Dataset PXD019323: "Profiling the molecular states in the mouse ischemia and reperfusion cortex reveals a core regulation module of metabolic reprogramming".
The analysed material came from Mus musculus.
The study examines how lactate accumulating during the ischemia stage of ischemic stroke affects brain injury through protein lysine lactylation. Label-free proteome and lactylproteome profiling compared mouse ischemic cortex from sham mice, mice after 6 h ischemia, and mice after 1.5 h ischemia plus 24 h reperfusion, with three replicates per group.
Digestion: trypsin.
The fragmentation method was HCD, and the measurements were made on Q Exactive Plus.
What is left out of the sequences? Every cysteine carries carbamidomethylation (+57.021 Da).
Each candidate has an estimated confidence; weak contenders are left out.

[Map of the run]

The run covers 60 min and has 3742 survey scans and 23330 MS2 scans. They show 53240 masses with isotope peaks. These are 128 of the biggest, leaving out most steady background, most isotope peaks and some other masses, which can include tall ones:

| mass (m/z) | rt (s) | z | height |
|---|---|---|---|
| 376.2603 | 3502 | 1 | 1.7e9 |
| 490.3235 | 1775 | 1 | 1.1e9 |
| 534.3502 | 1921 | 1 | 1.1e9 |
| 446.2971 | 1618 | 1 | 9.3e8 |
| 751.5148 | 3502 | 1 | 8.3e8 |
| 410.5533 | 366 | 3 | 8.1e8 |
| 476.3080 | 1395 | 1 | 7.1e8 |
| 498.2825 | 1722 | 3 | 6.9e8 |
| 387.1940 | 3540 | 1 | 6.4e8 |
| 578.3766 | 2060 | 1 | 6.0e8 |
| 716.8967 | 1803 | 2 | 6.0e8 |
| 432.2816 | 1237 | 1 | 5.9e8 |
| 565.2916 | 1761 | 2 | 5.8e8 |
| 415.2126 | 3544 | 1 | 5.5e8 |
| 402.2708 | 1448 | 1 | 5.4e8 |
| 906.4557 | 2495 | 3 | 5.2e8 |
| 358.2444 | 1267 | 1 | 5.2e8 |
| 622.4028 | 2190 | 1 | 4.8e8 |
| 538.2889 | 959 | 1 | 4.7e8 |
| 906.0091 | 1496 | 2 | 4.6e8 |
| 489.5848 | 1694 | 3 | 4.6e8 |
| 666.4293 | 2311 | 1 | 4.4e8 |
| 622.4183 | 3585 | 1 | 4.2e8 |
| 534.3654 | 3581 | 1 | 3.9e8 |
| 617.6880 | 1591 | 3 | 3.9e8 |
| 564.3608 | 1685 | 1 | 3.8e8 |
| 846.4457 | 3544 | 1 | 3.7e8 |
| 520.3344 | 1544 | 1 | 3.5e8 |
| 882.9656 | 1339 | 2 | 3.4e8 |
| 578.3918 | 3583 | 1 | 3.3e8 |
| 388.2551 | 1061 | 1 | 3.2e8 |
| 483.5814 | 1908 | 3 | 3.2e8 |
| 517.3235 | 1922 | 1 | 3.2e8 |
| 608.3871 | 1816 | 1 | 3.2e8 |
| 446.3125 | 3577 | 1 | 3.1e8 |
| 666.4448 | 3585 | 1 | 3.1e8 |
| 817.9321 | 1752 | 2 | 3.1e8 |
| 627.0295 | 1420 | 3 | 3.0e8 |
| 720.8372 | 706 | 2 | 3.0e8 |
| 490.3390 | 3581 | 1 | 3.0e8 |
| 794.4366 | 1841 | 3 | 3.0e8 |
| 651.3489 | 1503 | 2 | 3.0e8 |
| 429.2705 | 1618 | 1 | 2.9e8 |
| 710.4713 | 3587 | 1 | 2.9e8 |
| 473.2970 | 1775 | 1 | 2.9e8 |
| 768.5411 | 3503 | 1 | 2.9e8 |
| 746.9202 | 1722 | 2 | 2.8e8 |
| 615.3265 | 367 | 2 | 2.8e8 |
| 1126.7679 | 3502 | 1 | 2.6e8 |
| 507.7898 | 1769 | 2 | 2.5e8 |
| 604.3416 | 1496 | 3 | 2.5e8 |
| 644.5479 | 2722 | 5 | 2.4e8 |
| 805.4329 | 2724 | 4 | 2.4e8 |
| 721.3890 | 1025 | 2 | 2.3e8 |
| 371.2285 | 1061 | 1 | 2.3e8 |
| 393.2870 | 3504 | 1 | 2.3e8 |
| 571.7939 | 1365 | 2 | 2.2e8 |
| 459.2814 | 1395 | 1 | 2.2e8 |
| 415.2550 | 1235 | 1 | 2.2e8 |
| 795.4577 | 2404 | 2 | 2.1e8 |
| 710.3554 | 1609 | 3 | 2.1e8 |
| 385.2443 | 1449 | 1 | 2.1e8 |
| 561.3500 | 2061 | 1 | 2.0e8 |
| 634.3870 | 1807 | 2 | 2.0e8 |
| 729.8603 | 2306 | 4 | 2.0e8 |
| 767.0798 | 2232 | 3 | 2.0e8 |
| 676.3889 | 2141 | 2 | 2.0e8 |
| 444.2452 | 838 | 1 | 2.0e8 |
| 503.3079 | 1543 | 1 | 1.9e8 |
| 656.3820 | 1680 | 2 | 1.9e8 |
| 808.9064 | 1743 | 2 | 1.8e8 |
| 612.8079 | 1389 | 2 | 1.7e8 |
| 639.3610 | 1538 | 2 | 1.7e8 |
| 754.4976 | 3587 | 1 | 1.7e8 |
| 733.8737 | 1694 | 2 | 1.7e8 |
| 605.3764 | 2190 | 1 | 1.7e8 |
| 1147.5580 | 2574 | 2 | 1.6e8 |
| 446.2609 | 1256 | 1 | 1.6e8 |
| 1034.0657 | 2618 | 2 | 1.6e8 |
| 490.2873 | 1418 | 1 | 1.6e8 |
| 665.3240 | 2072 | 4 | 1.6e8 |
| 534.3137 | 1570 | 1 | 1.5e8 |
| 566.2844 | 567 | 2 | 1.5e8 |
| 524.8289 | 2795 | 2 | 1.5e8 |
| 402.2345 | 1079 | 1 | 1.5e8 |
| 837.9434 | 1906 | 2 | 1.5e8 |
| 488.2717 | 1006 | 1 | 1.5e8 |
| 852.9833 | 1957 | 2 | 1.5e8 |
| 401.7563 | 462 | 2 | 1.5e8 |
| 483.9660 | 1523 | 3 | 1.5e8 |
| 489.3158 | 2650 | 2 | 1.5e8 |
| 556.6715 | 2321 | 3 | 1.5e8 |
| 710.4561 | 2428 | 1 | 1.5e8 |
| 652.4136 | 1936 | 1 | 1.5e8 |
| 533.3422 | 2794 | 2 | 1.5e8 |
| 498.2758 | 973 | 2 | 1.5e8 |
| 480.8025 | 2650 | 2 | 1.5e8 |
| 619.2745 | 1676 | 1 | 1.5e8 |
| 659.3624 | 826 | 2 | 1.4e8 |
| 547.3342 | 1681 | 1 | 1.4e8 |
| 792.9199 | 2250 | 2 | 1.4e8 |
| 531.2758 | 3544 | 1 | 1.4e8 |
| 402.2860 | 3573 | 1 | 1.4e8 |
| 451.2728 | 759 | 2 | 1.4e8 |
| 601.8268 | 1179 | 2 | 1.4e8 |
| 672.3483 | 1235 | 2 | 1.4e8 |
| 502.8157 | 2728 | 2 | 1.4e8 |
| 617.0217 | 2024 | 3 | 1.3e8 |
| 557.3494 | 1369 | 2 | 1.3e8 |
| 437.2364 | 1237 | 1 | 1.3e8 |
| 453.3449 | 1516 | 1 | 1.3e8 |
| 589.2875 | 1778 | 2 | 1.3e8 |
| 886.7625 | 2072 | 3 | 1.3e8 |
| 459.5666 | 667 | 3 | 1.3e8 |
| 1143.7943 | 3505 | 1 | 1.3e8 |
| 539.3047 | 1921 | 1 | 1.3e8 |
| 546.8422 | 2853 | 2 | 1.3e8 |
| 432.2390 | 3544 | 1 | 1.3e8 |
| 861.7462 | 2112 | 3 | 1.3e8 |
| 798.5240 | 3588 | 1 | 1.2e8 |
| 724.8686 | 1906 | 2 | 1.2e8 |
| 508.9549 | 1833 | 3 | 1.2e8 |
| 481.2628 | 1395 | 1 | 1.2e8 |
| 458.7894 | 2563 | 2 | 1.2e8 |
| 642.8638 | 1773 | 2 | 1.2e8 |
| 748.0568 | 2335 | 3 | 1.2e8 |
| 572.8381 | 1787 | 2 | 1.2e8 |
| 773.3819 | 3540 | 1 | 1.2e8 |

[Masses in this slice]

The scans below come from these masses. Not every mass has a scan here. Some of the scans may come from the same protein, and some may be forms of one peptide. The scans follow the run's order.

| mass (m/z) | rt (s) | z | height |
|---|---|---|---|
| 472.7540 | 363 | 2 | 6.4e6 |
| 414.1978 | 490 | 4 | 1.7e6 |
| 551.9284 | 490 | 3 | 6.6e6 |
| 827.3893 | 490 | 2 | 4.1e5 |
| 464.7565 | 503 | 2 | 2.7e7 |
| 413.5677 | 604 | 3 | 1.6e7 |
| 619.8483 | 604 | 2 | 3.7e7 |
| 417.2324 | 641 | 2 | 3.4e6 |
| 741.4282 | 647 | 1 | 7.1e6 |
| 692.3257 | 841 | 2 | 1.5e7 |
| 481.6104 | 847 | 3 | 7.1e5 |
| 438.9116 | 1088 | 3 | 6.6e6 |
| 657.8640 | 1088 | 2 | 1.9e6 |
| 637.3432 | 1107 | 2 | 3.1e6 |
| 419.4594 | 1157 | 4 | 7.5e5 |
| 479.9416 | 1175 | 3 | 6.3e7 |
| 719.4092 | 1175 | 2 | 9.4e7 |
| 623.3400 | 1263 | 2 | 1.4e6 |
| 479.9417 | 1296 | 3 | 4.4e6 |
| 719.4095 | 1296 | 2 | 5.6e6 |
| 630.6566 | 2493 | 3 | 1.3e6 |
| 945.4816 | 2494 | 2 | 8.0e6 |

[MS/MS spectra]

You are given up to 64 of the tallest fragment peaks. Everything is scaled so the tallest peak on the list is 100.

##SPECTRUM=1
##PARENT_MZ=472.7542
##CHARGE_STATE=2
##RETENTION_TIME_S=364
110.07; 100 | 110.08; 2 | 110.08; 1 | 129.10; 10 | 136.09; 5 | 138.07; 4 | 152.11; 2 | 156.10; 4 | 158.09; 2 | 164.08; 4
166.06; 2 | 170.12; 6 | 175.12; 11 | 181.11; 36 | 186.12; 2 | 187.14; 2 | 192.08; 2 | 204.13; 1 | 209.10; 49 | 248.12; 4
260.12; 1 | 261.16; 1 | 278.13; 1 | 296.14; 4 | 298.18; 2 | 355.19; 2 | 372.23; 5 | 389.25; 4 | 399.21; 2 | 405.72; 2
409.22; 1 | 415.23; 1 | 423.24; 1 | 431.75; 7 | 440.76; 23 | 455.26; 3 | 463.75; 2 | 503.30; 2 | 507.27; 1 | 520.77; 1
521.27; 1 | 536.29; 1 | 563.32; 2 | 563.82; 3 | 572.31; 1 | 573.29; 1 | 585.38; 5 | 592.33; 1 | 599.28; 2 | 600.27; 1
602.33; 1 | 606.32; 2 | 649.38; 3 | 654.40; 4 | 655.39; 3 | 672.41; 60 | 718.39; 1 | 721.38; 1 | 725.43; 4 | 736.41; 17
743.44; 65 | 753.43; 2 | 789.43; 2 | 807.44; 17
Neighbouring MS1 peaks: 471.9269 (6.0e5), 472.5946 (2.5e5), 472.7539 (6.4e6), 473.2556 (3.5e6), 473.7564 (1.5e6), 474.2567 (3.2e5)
Likeliest peptide: HASLM(ox)K(hib)R
Confidence: strong, 90%
Lower-ranked matches: none
Protein: Spectrin alpha chain, non-erythrocytic 1 (Sptan1, P16546)
Interpreted peaks: 175.12 = y1, 389.25 = y2, 536.29 = y3, 649.38 = y4, 736.41 = y5, 807.44 = y6, 209.10 = b2, 296.14 = b3, 409.22 = b4, 158.09 = y1-17, 372.23 = y2-17, 585.38 = y4-64, 672.41 = y5-64, 718.39 = y5-18, 743.44 = y6-64, 789.43 = y6-18, 278.13 = b3-18, 181.11 = a2, 440.76 = precursor-64^2, 463.75 = precursor-18^2, 110.07 = imm(H)

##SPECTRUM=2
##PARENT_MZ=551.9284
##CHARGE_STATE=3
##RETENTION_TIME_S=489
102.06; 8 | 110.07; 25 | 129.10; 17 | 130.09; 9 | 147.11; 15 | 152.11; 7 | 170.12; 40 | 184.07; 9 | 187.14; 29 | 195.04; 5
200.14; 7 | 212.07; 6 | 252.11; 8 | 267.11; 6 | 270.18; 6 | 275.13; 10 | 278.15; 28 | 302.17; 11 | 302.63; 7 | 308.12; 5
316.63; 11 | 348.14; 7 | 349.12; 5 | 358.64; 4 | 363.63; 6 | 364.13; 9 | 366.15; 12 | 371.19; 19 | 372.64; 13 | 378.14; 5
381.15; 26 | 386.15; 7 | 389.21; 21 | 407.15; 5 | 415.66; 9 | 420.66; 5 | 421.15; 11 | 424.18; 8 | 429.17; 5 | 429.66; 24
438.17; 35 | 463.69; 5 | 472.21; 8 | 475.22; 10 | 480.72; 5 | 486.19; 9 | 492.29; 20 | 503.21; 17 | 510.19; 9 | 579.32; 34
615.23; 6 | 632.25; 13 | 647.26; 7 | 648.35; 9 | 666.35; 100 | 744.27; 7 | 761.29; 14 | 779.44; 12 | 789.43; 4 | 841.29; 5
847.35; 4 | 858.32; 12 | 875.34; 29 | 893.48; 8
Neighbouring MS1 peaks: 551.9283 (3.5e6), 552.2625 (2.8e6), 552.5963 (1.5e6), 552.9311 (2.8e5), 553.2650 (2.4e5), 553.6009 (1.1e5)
Likeliest peptide: NNHHEENISSK(hib)MK
Confidence: strong, 90%
Lower-ranked matches: none
Protein: Spectrin alpha chain, non-erythrocytic 1 (Sptan1, P16546)
Interpreted peaks: 147.11 = y1, 278.15 = y2, 492.29 = y3, 579.32 = y4, 666.35 = y5, 779.44 = y6, 893.48 = y7, 366.15 = b3, 503.21 = b4, 252.11 = b4^2, 632.25 = b5, 316.63 = b5^2, 761.29 = b6, 381.15 = b6^2, 875.34 = b7, 438.17 = b7^2, 129.10 = y1-18, 130.09 = y1-17, 212.07 = b2-17, 348.14 = b3-18, 349.12 = b3-17, 486.19 = b4-17, 615.23 = b5-17, 308.12 = b5-17^2, 744.27 = b6-17, 372.64 = b6-17^2, 858.32 = b7-17, 429.17 = b7-18^2, 429.66 = b7-17^2, 475.22 = a4, 847.35 = a7, 267.11 = int. HE, 275.13 = int. HH, 302.17 = int. SK(hib), 371.19 = int. SSK(hib)-18, 389.21 = int. SSK(hib), 510.19 = int. HEEN, 102.06 = imm(E), 110.07 = imm(H)

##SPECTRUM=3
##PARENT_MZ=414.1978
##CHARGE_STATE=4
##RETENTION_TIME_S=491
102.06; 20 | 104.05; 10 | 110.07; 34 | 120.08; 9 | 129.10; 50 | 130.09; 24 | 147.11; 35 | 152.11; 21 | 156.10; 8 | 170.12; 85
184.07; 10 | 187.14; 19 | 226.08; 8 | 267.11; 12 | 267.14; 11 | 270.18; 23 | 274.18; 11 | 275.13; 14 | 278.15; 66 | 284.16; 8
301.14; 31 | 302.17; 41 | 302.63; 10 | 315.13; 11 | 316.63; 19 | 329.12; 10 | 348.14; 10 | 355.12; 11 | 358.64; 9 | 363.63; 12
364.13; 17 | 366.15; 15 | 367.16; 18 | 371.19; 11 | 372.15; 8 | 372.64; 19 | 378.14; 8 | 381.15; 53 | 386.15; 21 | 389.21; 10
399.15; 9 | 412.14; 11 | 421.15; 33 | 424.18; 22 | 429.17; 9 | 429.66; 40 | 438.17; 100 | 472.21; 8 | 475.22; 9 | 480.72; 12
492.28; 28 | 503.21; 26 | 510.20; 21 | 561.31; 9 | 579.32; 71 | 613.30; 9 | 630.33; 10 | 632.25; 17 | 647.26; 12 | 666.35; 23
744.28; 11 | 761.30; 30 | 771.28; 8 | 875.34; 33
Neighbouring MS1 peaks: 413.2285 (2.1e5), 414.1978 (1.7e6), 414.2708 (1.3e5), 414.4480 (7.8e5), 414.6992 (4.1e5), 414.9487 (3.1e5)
Same neutral mass as scan 2, in a different charge state and at about the same time. The peaks in common include scan 2's b6^2, b7, b7^2, y1, y2, y3, y4 and y5.
Likeliest peptide: NNHHEENISSK(hib)MK
Confidence: strong, 90%
Lower-ranked matches: none
Protein: Spectrin alpha chain, non-erythrocytic 1 (Sptan1, P16546)
Interpreted peaks: 147.11 = y1, 278.15 = y2, 492.28 = y3, 579.32 = y4, 666.35 = y5, 366.15 = b3, 503.21 = b4, 316.63 = b5^2, 761.30 = b6, 381.15 = b6^2, 875.34 = b7, 438.17 = b7^2, 129.10 = y1-18, 130.09 = y1-17, 561.31 = y4-18, 348.14 = b3-18, 744.28 = b6-17, 372.15 = b6-18^2, 372.64 = b6-17^2, 429.17 = b7-18^2, 429.66 = b7-17^2, 475.22 = a4, 267.11 = int. HE, 274.18 = int. SK(hib)-28, 275.13 = int. HH, 284.16 = int. SK(hib)-18, 302.17 = int. SK(hib), 371.19 = int. SSK(hib)-18, 389.21 = int. SSK(hib), 510.20 = int. HEEN, 102.06 = imm(E), 104.05 = imm(M), 110.07 = imm(H)

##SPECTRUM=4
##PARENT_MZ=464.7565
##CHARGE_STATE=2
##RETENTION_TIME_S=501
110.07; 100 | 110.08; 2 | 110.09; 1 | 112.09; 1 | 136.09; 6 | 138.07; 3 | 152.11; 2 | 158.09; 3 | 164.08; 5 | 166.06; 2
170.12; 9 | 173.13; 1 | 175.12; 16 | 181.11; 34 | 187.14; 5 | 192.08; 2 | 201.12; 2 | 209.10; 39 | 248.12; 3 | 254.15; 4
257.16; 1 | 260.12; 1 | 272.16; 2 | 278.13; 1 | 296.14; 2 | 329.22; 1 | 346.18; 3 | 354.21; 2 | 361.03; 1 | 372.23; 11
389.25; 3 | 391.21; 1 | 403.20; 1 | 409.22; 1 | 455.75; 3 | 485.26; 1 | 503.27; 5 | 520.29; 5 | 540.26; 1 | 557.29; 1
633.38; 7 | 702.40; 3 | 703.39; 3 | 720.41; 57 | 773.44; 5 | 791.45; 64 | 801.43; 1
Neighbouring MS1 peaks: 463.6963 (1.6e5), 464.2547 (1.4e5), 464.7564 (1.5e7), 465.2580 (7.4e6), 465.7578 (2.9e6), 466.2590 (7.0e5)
Relative to scan 1, this peptide measures about 16.00 Da lighter. The peaks in common include that scan's b2, b3, b4, y1 and y2. Moved by the same mass: scan 1's y3 to 520.29, y4 to 633.38, y5 to 720.41, y6 to 791.45.
Likeliest peptide: HASLMK(hib)R
Confidence: strong, 90%
Lower-ranked matches: none
Protein: Spectrin alpha chain, non-erythrocytic 1 (Sptan1, P16546)
Interpreted peaks: 175.12 = y1, 389.25 = y2, 520.29 = y3, 633.38 = y4, 720.41 = y5, 791.45 = y6, 209.10 = b2, 296.14 = b3, 409.22 = b4, 540.26 = b5, 158.09 = y1-17, 372.23 = y2-17, 503.27 = y3-17, 702.40 = y5-18, 773.44 = y6-18, 278.13 = b3-18, 391.21 = b4-18, 181.11 = a2, 455.75 = precursor-18^2, 173.13 = int. SL-28, 201.12 = int. SL, 254.15 = int. ASL-18, 272.16 = int. ASL, 346.18 = int. MK(hib), 403.20 = int. ASLM, 110.07 = imm(H), 112.09 = imm(R-17)

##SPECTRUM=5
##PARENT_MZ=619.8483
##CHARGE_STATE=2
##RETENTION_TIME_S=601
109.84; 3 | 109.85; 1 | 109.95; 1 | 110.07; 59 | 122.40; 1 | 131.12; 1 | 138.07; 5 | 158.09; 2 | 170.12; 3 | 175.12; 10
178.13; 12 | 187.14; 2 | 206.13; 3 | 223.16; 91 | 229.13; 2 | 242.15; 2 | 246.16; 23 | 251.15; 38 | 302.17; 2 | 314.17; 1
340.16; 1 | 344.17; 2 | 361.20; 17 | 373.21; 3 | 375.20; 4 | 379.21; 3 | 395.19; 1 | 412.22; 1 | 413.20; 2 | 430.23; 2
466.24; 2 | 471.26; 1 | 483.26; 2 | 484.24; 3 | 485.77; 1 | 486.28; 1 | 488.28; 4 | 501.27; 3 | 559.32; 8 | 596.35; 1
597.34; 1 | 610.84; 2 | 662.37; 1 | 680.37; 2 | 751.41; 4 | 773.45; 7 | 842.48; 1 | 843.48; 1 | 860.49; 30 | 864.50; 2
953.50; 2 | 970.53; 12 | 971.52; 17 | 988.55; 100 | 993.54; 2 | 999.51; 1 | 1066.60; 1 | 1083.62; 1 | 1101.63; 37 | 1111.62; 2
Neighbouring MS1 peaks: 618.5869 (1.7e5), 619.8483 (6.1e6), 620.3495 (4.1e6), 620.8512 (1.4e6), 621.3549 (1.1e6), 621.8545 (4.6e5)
Likeliest peptide: HIQSK(hib)AIEAR
Confidence: strong, 90%
Lower-ranked matches: none
Protein: Spectrin alpha chain, non-erythrocytic 1 (Sptan1, P16546)
Interpreted peaks: 175.12 = y1, 246.16 = y2, 375.20 = y3, 488.28 = y4, 559.32 = y5, 773.45 = y6, 860.49 = y7, 988.55 = y8, 1101.63 = y9, 251.15 = b2, 379.21 = b3, 466.24 = b4, 680.37 = b5, 751.41 = b6, 864.50 = b7, 993.54 = b8, 158.09 = y1-17, 229.13 = y2-17, 471.26 = y4-17, 842.48 = y7-18, 970.53 = y8-18, 971.52 = y8-17, 485.77 = y8-18^2, 1083.62 = y9-18, 361.20 = b3-18, 662.37 = b5-18, 223.16 = a2, 242.15 = int. IQ, 314.17 = int. AIE, 373.21 = int. SK(hib)A, 412.22 = int. QSK(hib)-18, 430.23 = int. QSK(hib), 501.27 = int. QSK(hib)A, 110.07 = imm(H), 843.48 = y7-18 isotope

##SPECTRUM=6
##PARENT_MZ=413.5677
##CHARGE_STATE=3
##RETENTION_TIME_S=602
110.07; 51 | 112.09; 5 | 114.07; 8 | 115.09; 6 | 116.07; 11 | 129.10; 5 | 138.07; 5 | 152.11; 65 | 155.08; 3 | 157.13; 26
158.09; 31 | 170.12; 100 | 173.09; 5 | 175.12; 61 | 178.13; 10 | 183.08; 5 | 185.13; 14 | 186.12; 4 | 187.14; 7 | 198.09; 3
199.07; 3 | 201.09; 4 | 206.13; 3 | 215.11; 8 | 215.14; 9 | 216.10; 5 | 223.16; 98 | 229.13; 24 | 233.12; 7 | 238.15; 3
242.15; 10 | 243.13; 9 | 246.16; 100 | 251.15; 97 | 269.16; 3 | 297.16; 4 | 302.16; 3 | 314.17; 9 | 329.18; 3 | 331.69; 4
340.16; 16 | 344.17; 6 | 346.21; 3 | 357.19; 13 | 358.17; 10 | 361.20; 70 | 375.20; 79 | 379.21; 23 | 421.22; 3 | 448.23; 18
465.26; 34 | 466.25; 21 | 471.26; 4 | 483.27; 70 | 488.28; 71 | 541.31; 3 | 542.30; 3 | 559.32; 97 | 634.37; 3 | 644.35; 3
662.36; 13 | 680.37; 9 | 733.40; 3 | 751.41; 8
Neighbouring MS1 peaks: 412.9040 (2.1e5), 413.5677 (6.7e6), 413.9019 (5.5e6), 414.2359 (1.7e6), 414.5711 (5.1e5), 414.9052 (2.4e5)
Same neutral mass as scan 5, at another charge and at about the same time. The peaks in common include scan 5's b4, b5, b6, y1, y2, y3, y4 and y5.
Likeliest peptide: HIQSK(hib)AIEAR
Confidence: strong, 90%
Lower-ranked matches: none
Protein: Spectrin alpha chain, non-erythrocytic 1 (Sptan1, P16546)
Interpreted peaks: 175.12 = y1, 246.16 = y2, 375.20 = y3, 488.28 = y4, 559.32 = y5, 251.15 = b2, 379.21 = b3, 466.25 = b4, 680.37 = b5, 751.41 = b6, 158.09 = y1-17, 229.13 = y2-17, 357.19 = y3-18, 358.17 = y3-17, 471.26 = y4-17, 541.31 = y5-18, 542.30 = y5-17, 361.20 = b3-18, 448.23 = b4-18, 662.36 = b5-18, 331.69 = b5-18^2, 733.40 = b6-18, 223.16 = a2, 157.13 = int. AI-28, 173.09 = int. EA-28, 183.08 = int. EA-18, 185.13 = int. AI, 198.09 = int. QS-18, 201.09 = int. EA, 215.14 = int. IE-28, 216.10 = int. QS, 242.15 = int. IQ, 243.13 = int. IE, 314.17 = int. AIE, 329.18 = int. IQS, 110.07 = imm(H), 112.09 = imm(R-17)

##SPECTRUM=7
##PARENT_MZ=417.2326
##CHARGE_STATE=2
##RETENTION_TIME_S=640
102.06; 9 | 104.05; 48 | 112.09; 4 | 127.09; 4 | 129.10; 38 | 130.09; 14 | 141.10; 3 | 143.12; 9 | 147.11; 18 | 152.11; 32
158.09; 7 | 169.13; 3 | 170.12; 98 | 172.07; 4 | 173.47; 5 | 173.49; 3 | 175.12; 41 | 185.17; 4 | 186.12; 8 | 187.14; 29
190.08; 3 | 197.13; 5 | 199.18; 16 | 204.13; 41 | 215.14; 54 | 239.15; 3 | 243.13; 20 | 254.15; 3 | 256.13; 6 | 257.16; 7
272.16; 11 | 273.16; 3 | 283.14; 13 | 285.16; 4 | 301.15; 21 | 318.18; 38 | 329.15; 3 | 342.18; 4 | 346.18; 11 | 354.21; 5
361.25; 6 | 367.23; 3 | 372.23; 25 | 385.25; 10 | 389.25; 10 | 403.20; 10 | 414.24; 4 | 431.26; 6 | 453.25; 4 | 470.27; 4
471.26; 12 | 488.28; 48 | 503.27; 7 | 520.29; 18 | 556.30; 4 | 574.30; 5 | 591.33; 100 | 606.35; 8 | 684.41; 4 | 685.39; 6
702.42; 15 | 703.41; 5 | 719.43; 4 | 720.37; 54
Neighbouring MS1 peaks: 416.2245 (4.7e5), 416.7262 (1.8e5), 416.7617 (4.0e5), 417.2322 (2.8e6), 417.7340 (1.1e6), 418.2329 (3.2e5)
Likeliest peptide: MK(hib)GLNGK
Confidence: strong, 90%
Lower-ranked matches: none
Protein: Spectrin alpha chain, non-erythrocytic 1 (Sptan1, P16546)
Interpreted peaks: 147.11 = y1, 204.13 = y2, 318.18 = y3, 431.26 = y4, 488.28 = y5, 702.42 = y6, 346.18 = b2, 403.20 = b3, 129.10 = y1-18, 130.09 = y1-17, 186.12 = y2-18, 301.15 = y3-17, 414.24 = y4-17, 471.26 = y5-17, 685.39 = y6-17, 329.15 = b2-17, 285.16 = int. GLN, 342.18 = int. GLNG, 385.25 = int. K(hib)GL, 104.05 = imm(M)

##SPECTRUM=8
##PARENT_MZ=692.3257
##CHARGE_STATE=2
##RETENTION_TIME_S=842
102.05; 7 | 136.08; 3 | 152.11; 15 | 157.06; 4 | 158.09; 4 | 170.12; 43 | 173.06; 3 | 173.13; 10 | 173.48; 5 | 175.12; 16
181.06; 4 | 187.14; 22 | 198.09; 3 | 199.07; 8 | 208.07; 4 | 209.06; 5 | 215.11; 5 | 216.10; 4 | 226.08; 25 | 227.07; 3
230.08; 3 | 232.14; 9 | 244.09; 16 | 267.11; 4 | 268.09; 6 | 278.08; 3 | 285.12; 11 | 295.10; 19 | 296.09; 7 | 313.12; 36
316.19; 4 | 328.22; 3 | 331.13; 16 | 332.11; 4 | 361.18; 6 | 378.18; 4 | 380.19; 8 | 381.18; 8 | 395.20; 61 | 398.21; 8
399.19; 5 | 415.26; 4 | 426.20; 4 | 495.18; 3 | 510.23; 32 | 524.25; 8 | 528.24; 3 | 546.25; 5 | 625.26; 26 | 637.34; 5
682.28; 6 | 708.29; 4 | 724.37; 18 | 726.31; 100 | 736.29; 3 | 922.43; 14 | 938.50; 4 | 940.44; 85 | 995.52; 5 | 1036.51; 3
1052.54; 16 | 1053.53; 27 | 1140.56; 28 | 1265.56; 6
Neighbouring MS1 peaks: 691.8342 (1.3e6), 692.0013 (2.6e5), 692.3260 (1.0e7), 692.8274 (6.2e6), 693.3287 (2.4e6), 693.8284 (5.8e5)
Likeliest peptide: ENSLK(hib)TDDYGR
Confidence: strong, 90%
Lower-ranked matches: none
Protein: Spectrin alpha chain, non-erythrocytic 1 (Sptan1, P16546)
Interpreted peaks: 175.12 = y1, 232.14 = y2, 395.20 = y3, 510.23 = y4, 625.26 = y5, 726.31 = y6, 940.44 = y7, 1053.53 = y8, 1140.56 = y9, 244.09 = b2, 331.13 = b3, 380.19 = b6^2, 158.09 = y1-17, 215.11 = y2-17, 378.18 = y3-17, 708.29 = y6-18, 922.43 = y7-18, 1036.51 = y8-17, 226.08 = b2-18, 227.07 = b2-17, 313.12 = b3-18, 426.20 = b4-18, 102.05 = a1, 216.10 = a2, 316.19 = int. K(hib)T, 328.22 = int. LK(hib), 332.11 = int. TDD, 415.26 = int. SLK(hib), 495.18 = int. TDDY, 546.25 = int. K(hib)TDD, 136.08 = imm(Y)

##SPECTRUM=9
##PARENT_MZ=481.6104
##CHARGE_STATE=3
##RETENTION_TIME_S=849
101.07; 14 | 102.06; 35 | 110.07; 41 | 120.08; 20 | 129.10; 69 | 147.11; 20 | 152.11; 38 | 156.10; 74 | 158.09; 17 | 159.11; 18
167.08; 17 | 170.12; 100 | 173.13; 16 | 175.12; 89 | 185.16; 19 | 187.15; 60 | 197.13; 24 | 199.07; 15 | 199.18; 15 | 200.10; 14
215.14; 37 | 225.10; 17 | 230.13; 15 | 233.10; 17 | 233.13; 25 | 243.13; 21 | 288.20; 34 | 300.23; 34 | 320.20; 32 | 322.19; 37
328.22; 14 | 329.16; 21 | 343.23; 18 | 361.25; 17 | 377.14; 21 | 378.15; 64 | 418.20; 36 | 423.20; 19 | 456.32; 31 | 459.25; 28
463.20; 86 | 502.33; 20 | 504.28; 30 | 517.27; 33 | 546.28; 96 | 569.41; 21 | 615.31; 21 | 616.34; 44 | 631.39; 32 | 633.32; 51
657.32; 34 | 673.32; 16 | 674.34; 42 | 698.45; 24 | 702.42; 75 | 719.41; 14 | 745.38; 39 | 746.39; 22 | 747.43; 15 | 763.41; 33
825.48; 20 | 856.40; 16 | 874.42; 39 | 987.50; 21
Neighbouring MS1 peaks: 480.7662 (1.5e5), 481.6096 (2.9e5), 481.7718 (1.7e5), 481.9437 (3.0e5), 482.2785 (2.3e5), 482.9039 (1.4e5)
Likeliest peptide: KK(hib)LLEAQSHFR
Confidence: moderate, 70%
Lower-ranked matches: K(hib)KLLEAQSHFR, very weak, 20%
The fragments leave the site open.
Protein: Spectrin alpha chain, non-erythrocytic 1 (Sptan1, P16546)
Interpreted peaks (first sequence): 175.12 = y1, 322.19 = y2, 459.25 = y3, 230.13 = y3^2, 546.28 = y4, 674.34 = y5, 745.38 = y6, 874.42 = y7, 987.50 = y8, 343.23 = b2, 456.32 = b3, 569.41 = b4, 698.45 = b5, 158.09 = y1-17, 657.32 = y5-17, 329.16 = y5-17^2, 856.40 = y7-18, 101.07 = imm(Q), 102.06 = imm(E), 110.07 = imm(H), 120.08 = imm(F)

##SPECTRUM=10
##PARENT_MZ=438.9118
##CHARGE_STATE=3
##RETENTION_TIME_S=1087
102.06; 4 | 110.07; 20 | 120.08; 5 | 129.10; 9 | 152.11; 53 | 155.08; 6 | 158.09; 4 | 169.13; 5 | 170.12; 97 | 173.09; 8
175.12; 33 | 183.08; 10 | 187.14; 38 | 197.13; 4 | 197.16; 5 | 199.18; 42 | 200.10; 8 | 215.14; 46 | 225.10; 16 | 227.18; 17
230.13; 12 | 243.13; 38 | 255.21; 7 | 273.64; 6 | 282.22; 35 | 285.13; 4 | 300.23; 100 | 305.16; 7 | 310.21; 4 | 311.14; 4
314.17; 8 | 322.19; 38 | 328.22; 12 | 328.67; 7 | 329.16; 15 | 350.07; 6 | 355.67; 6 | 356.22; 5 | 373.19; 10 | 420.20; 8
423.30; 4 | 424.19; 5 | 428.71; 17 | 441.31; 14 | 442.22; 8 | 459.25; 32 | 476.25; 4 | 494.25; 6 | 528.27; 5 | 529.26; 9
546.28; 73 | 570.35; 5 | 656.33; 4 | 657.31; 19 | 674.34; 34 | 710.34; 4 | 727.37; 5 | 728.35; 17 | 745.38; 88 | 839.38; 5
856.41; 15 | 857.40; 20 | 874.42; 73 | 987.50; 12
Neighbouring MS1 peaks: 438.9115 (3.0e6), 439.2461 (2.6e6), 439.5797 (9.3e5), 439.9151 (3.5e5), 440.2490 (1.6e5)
Likeliest peptide: K(hib)LLEAQSHFR
Confidence: strong, 90%
Lower-ranked matches: none
Protein: Spectrin alpha chain, non-erythrocytic 1 (Sptan1, P16546)
Interpreted peaks: 175.12 = y1, 322.19 = y2, 459.25 = y3, 230.13 = y3^2, 546.28 = y4, 273.64 = y4^2, 674.34 = y5, 745.38 = y6, 373.19 = y6^2, 874.42 = y7, 987.50 = y8, 494.25 = y8^2, 328.22 = b2, 441.31 = b3, 570.35 = b4, 158.09 = y1-17, 305.16 = y2-17, 442.22 = y3-17, 528.27 = y4-18, 529.26 = y4-17, 656.33 = y5-18, 657.31 = y5-17, 328.67 = y5-18^2, 329.16 = y5-17^2, 727.37 = y6-18, 728.35 = y6-17, 856.41 = y7-18, 857.40 = y7-17, 428.71 = y7-18^2, 310.21 = b2-18, 423.30 = b3-18, 187.14 = a1, 300.23 = a2, 199.18 = int. LL-28, 200.10 = int. AQ, 215.14 = int. LE-28, 225.10 = int. SH, 227.18 = int. LL, 243.13 = int. LE, 285.13 = int. HF, 314.17 = int. LEA, 356.22 = int. LLE, 424.19 = int. AQSH, 102.06 = imm(E), 110.07 = imm(H), 120.08 = imm(F)

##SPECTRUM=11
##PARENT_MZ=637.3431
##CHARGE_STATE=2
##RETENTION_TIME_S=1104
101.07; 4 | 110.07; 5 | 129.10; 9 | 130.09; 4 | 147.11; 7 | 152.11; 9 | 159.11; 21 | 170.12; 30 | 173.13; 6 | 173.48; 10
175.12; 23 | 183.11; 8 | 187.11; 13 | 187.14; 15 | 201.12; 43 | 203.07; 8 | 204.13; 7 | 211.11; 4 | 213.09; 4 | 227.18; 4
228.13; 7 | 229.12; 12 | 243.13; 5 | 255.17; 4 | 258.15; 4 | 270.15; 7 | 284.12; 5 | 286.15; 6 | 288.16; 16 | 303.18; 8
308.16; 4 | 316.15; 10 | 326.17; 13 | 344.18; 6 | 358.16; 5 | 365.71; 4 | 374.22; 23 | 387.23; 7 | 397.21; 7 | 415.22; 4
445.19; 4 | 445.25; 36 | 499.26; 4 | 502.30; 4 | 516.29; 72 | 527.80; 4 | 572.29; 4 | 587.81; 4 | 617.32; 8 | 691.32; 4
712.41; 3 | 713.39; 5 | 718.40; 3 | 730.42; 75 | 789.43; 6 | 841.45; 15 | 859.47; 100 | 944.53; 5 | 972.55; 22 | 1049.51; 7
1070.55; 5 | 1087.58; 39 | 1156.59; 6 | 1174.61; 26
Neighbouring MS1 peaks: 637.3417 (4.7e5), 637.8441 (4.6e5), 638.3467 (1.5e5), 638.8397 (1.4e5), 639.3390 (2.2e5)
Likeliest peptide: VSDLEK(hib)AAAQR
Confidence: strong, 90%
Lower-ranked matches: none
Protein: Spectrin alpha chain, non-erythrocytic 1 (Sptan1, P16546)
Interpreted peaks: 175.12 = y1, 303.18 = y2, 374.22 = y3, 445.25 = y4, 516.29 = y5, 730.42 = y6, 365.71 = y6^2, 859.47 = y7, 972.55 = y8, 1087.58 = y9, 1174.61 = y10, 587.81 = y10^2, 187.11 = b2, 415.22 = b4, 499.26 = y5-17, 841.45 = y7-18, 1070.55 = y9-17, 284.12 = b3-18, 397.21 = b4-18, 159.11 = a2, 387.23 = a4, 201.12 = int. DL-28, 203.07 = int. SD, 229.12 = int. DL, 243.13 = int. LE, 316.15 = int. SDL, 326.17 = int. EK(hib)-18, 344.18 = int. EK(hib), 358.16 = int. DLE, 445.19 = int. SDLE, 572.29 = int. DLEK(hib), 101.07 = imm(Q)

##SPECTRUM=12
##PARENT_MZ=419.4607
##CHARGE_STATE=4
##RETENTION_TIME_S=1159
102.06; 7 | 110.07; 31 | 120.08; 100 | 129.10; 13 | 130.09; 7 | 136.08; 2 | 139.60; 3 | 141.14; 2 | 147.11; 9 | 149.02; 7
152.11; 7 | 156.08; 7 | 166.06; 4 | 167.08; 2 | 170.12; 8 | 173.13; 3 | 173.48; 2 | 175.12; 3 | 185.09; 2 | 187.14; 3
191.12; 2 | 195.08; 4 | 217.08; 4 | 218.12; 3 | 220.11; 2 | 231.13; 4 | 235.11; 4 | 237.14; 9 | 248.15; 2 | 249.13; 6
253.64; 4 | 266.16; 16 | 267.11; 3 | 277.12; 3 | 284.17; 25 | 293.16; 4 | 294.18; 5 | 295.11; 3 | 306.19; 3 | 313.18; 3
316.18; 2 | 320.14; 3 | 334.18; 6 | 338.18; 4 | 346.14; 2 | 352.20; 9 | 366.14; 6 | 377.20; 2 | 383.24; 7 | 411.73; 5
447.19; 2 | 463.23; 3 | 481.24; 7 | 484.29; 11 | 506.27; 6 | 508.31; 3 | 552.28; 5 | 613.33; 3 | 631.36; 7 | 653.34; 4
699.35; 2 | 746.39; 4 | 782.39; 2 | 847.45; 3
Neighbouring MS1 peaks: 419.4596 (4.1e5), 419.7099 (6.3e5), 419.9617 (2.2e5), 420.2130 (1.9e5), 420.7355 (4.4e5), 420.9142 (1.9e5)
Likeliest peptide: K(hib)HEAFETDFTVHK
Confidence: strong, 90%
Lower-ranked matches: none
Protein: Spectrin alpha chain, non-erythrocytic 1 (Sptan1, P16546)
Interpreted peaks: 147.11 = y1, 284.17 = y2, 383.24 = y3, 484.29 = y4, 631.36 = y5, 316.18 = y5^2, 746.39 = y6, 352.20 = b2, 481.24 = b3, 552.28 = b4, 699.35 = b5, 129.10 = y1-18, 130.09 = y1-17, 266.16 = y2-18, 334.18 = b2-18, 463.23 = b3-18, 187.14 = a1, 217.08 = int. TD, 237.14 = int. VH, 267.11 = int. HE, 277.12 = int. FE, 338.18 = int. TVH, 102.06 = imm(E), 110.07 = imm(H), 120.08 = imm(F)

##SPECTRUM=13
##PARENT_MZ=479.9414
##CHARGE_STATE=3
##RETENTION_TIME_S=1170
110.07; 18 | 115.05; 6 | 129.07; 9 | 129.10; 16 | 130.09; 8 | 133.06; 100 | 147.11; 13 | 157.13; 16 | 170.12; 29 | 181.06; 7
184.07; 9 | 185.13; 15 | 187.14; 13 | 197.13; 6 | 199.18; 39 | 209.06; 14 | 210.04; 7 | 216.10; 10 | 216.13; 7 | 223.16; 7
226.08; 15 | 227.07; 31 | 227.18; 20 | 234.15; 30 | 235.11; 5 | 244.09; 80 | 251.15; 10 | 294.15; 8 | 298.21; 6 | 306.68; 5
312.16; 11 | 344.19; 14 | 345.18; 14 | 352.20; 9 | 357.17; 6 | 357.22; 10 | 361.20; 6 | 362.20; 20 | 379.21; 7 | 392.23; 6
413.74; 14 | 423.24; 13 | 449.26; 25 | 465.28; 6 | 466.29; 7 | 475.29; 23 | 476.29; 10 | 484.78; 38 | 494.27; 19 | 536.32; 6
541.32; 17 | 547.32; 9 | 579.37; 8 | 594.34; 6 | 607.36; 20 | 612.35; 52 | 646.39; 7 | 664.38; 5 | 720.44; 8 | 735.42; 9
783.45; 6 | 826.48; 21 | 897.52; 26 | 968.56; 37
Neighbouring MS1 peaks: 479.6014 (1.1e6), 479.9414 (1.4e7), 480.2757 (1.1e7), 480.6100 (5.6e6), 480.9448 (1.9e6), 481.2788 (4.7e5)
Likeliest peptide: DQLLAAK(hib)HIQSK
Confidence: strong, 90%
Lower-ranked matches: none
Protein: Spectrin alpha chain, non-erythrocytic 1 (Sptan1, P16546)
Interpreted peaks: 147.11 = y1, 234.15 = y2, 362.20 = y3, 475.29 = y4, 612.35 = y5, 306.68 = y5^2, 897.52 = y7, 449.26 = y7^2, 968.56 = y8, 484.78 = y8^2, 541.32 = y9^2, 244.09 = b2, 129.10 = y1-18, 130.09 = y1-17, 216.13 = y2-18, 344.19 = y3-18, 345.18 = y3-17, 594.34 = y5-18, 226.08 = b2-18, 227.07 = b2-17, 216.10 = a2, 157.13 = int. LA-28, 185.13 = int. LA, 199.18 = int. LL-28, 223.16 = int. HI-28, 227.18 = int. LL, 251.15 = int. HI, 298.21 = int. LLA, 352.20 = int. K(hib)H, 379.21 = int. HIQ, 423.24 = int. AK(hib)H, 465.28 = int. K(hib)HI, 494.27 = int. AAK(hib)H, 536.32 = int. AK(hib)HI, 110.07 = imm(H)

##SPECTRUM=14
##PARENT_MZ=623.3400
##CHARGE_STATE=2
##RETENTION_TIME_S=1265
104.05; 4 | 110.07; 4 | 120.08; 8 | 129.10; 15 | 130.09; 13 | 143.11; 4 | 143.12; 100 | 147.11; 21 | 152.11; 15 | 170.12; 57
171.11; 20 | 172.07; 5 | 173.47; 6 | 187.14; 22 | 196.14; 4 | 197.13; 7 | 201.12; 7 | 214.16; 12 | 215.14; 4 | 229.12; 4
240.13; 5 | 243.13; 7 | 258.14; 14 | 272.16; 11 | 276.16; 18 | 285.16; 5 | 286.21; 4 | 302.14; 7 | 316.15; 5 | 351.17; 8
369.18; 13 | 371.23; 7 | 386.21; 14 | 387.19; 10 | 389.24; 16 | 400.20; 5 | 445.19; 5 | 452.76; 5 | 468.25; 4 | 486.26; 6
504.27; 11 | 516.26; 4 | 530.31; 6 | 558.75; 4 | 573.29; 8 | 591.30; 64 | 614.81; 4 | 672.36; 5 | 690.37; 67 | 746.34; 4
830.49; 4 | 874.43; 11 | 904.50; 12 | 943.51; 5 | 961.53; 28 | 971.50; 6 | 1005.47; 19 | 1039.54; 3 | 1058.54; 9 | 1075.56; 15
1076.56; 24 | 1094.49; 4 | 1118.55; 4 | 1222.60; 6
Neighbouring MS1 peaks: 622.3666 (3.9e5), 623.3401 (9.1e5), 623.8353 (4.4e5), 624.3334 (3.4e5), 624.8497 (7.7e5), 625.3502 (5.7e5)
Likeliest peptide: GLNGK(hib)VSDLEK
Confidence: strong, 90%
Lower-ranked matches: none
Protein: Spectrin alpha chain, non-erythrocytic 1 (Sptan1, P16546)
Interpreted peaks: 147.11 = y1, 276.16 = y2, 389.24 = y3, 504.27 = y4, 591.30 = y5, 690.37 = y6, 904.50 = y7, 452.76 = y7^2, 961.53 = y8, 1075.56 = y9, 171.11 = b2, 285.16 = b3, 129.10 = y1-18, 130.09 = y1-17, 258.14 = y2-18, 371.23 = y3-18, 486.26 = y4-18, 573.29 = y5-18, 672.36 = y6-18, 943.51 = y8-18, 1058.54 = y9-17, 143.12 = a2, 172.07 = int. NG, 201.12 = int. DL-28, 215.14 = int. LE-28, 229.12 = int. DL, 243.13 = int. LE, 272.16 = int. GK(hib), 302.14 = int. VSD, 316.15 = int. SDL, 386.21 = int. NGK(hib), 445.19 = int. SDLE

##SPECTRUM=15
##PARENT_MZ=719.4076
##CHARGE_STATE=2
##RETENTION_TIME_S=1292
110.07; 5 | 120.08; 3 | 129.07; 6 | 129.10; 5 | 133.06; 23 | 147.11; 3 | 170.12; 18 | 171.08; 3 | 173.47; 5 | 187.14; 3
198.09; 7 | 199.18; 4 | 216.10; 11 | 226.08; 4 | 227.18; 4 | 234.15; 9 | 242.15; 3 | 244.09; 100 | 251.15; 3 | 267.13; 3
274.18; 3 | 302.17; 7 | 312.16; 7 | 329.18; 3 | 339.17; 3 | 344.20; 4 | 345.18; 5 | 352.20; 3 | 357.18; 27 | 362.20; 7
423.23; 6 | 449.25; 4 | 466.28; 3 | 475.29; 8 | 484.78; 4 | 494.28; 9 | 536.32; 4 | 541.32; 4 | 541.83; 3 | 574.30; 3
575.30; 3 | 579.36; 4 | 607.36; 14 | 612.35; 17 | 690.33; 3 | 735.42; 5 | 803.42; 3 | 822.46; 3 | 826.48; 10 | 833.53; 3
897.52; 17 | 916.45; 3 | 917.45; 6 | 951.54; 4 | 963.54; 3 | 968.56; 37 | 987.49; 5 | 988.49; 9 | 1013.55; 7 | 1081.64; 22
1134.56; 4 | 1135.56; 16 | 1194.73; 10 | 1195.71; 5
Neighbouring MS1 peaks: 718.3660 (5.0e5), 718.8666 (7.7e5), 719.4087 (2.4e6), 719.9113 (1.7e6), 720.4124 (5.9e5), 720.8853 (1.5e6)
The same neutral mass as scan 13, in a different charge state, but 2 min later. Shared peaks include scan 13's y2, y3, y4, y5, y7, y8, y8^2 and y9^2.
Likeliest peptide: DQLLAAK(hib)HIQSK
Confidence: strong, 90%
Lower-ranked matches: none
Protein: Spectrin alpha chain, non-erythrocytic 1 (Sptan1, P16546)
Interpreted peaks: 147.11 = y1, 234.15 = y2, 362.20 = y3, 475.29 = y4, 612.35 = y5, 897.52 = y7, 968.56 = y8, 484.78 = y8^2, 1081.64 = y9, 541.32 = y9^2, 1194.73 = y10, 244.09 = b2, 357.18 = b3, 826.48 = b7, 963.54 = b8, 129.10 = y1-18, 344.20 = y3-18, 345.18 = y3-17, 951.54 = y8-17, 226.08 = b2-18, 339.17 = b3-18, 216.10 = a2, 329.18 = a3, 199.18 = int. LL-28, 227.18 = int. LL, 242.15 = int. QL, 251.15 = int. HI, 352.20 = int. K(hib)H, 423.23 = int. AK(hib)H, 494.28 = int. AAK(hib)H, 536.32 = int. AK(hib)HI, 110.07 = imm(H)

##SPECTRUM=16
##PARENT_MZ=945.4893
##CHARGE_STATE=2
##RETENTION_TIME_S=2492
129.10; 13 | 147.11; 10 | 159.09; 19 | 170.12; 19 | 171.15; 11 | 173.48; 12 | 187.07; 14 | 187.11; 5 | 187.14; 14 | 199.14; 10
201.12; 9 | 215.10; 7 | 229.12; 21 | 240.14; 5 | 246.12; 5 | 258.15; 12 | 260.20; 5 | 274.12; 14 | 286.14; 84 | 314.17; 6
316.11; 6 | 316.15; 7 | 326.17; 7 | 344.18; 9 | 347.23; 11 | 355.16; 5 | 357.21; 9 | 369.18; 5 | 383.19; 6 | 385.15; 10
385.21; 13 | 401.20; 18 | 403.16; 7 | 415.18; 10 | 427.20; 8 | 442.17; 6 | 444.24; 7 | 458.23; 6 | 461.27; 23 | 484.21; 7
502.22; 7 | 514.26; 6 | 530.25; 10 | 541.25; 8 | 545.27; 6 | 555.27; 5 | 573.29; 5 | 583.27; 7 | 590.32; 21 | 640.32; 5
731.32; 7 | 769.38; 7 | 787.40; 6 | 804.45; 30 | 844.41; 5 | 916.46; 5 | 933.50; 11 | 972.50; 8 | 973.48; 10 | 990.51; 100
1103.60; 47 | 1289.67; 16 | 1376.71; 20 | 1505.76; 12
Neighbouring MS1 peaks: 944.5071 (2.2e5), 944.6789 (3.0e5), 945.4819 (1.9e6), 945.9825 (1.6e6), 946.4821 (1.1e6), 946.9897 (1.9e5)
Likeliest peptide: ADVVESWIGEK(hib)ENSLK
Confidence: strong, 90%
Lower-ranked matches: none
Protein: Spectrin alpha chain, non-erythrocytic 1 (Sptan1, P16546)
Interpreted peaks: 147.11 = y1, 260.20 = y2, 347.23 = y3, 461.27 = y4, 590.32 = y5, 804.45 = y6, 990.51 = y8, 1103.60 = y9, 1289.67 = y10, 1376.71 = y11, 1505.76 = y12, 187.07 = b2, 286.14 = b3, 385.21 = b4, 129.10 = y1-18, 444.24 = y4-17, 573.29 = y5-17, 916.46 = y7-17, 972.50 = y8-18, 973.48 = y8-17, 583.27 = b6-18, 258.15 = a3, 357.21 = a4, 171.15 = int. VV-28, 187.11 = int. DV-28, 199.14 = int. VV, 201.12 = int. SL, 215.10 = int. DV, 229.12 = int. VE, 246.12 = int. SW-28, 274.12 = int. SW, 314.17 = int. DVV, 316.15 = int. VES, 326.17 = int. EK(hib)-18, 344.18 = int. EK(hib), 383.19 = int. GEK(hib)-18, 401.20 = int. GEK(hib), 403.16 = int. ESW, 458.23 = int. K(hib)EN, 530.25 = int. GEK(hib)E, 159.09 = imm(W)

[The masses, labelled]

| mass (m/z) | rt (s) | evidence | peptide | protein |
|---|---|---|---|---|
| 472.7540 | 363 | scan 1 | HASLM(ox)K(hib)R | Sptan1 |
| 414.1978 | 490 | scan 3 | NNHHEENISSK(hib)MK | Sptan1 |
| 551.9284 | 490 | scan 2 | NNHHEENISSK(hib)MK | Sptan1 |
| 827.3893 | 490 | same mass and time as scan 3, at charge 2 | NNHHEENISSK(hib)MK | Sptan1 |
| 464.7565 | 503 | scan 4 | HASLMK(hib)R | Sptan1 |
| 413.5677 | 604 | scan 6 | HIQSK(hib)AIEAR | Sptan1 |
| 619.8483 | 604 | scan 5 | HIQSK(hib)AIEAR | Sptan1 |
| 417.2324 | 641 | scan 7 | MK(hib)GLNGK | Sptan1 |
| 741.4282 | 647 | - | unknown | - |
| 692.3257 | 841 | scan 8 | ENSLK(hib)TDDYGR | Sptan1 |
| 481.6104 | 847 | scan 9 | KK(hib)LLEAQSHFR (site uncertain) | Sptan1 |
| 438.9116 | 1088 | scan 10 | K(hib)LLEAQSHFR | Sptan1 |
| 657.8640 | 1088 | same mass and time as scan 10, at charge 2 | K(hib)LLEAQSHFR | Sptan1 |
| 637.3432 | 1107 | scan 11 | VSDLEK(hib)AAAQR | Sptan1 |
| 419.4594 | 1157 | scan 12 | K(hib)HEAFETDFTVHK | Sptan1 |
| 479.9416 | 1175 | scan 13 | DQLLAAK(hib)HIQSK | Sptan1 |
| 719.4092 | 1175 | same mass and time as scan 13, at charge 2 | DQLLAAK(hib)HIQSK | Sptan1 |
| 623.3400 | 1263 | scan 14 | GLNGK(hib)VSDLEK | Sptan1 |
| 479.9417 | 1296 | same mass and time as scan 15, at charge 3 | DQLLAAK(hib)HIQSK | Sptan1 |
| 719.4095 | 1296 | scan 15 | DQLLAAK(hib)HIQSK | Sptan1 |
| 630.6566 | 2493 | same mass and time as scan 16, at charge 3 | ADVVESWIGEK(hib)ENSLK | Sptan1 |
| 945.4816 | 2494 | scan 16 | ADVVESWIGEK(hib)ENSLK | Sptan1 |

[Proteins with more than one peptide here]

- Scans 1, 2, 3, 4, 5, 6, 7, 8, 9, 10, 11, 12, 13, 14, 15 and 16: 12 peptides of Spectrin alpha chain, non-erythrocytic 1 (Sptan1, P16546). These scans cover residues 1911-1923, 1940-1968, 1985-2006, 2041-2064 and 2077-2087 of its 2472 residues.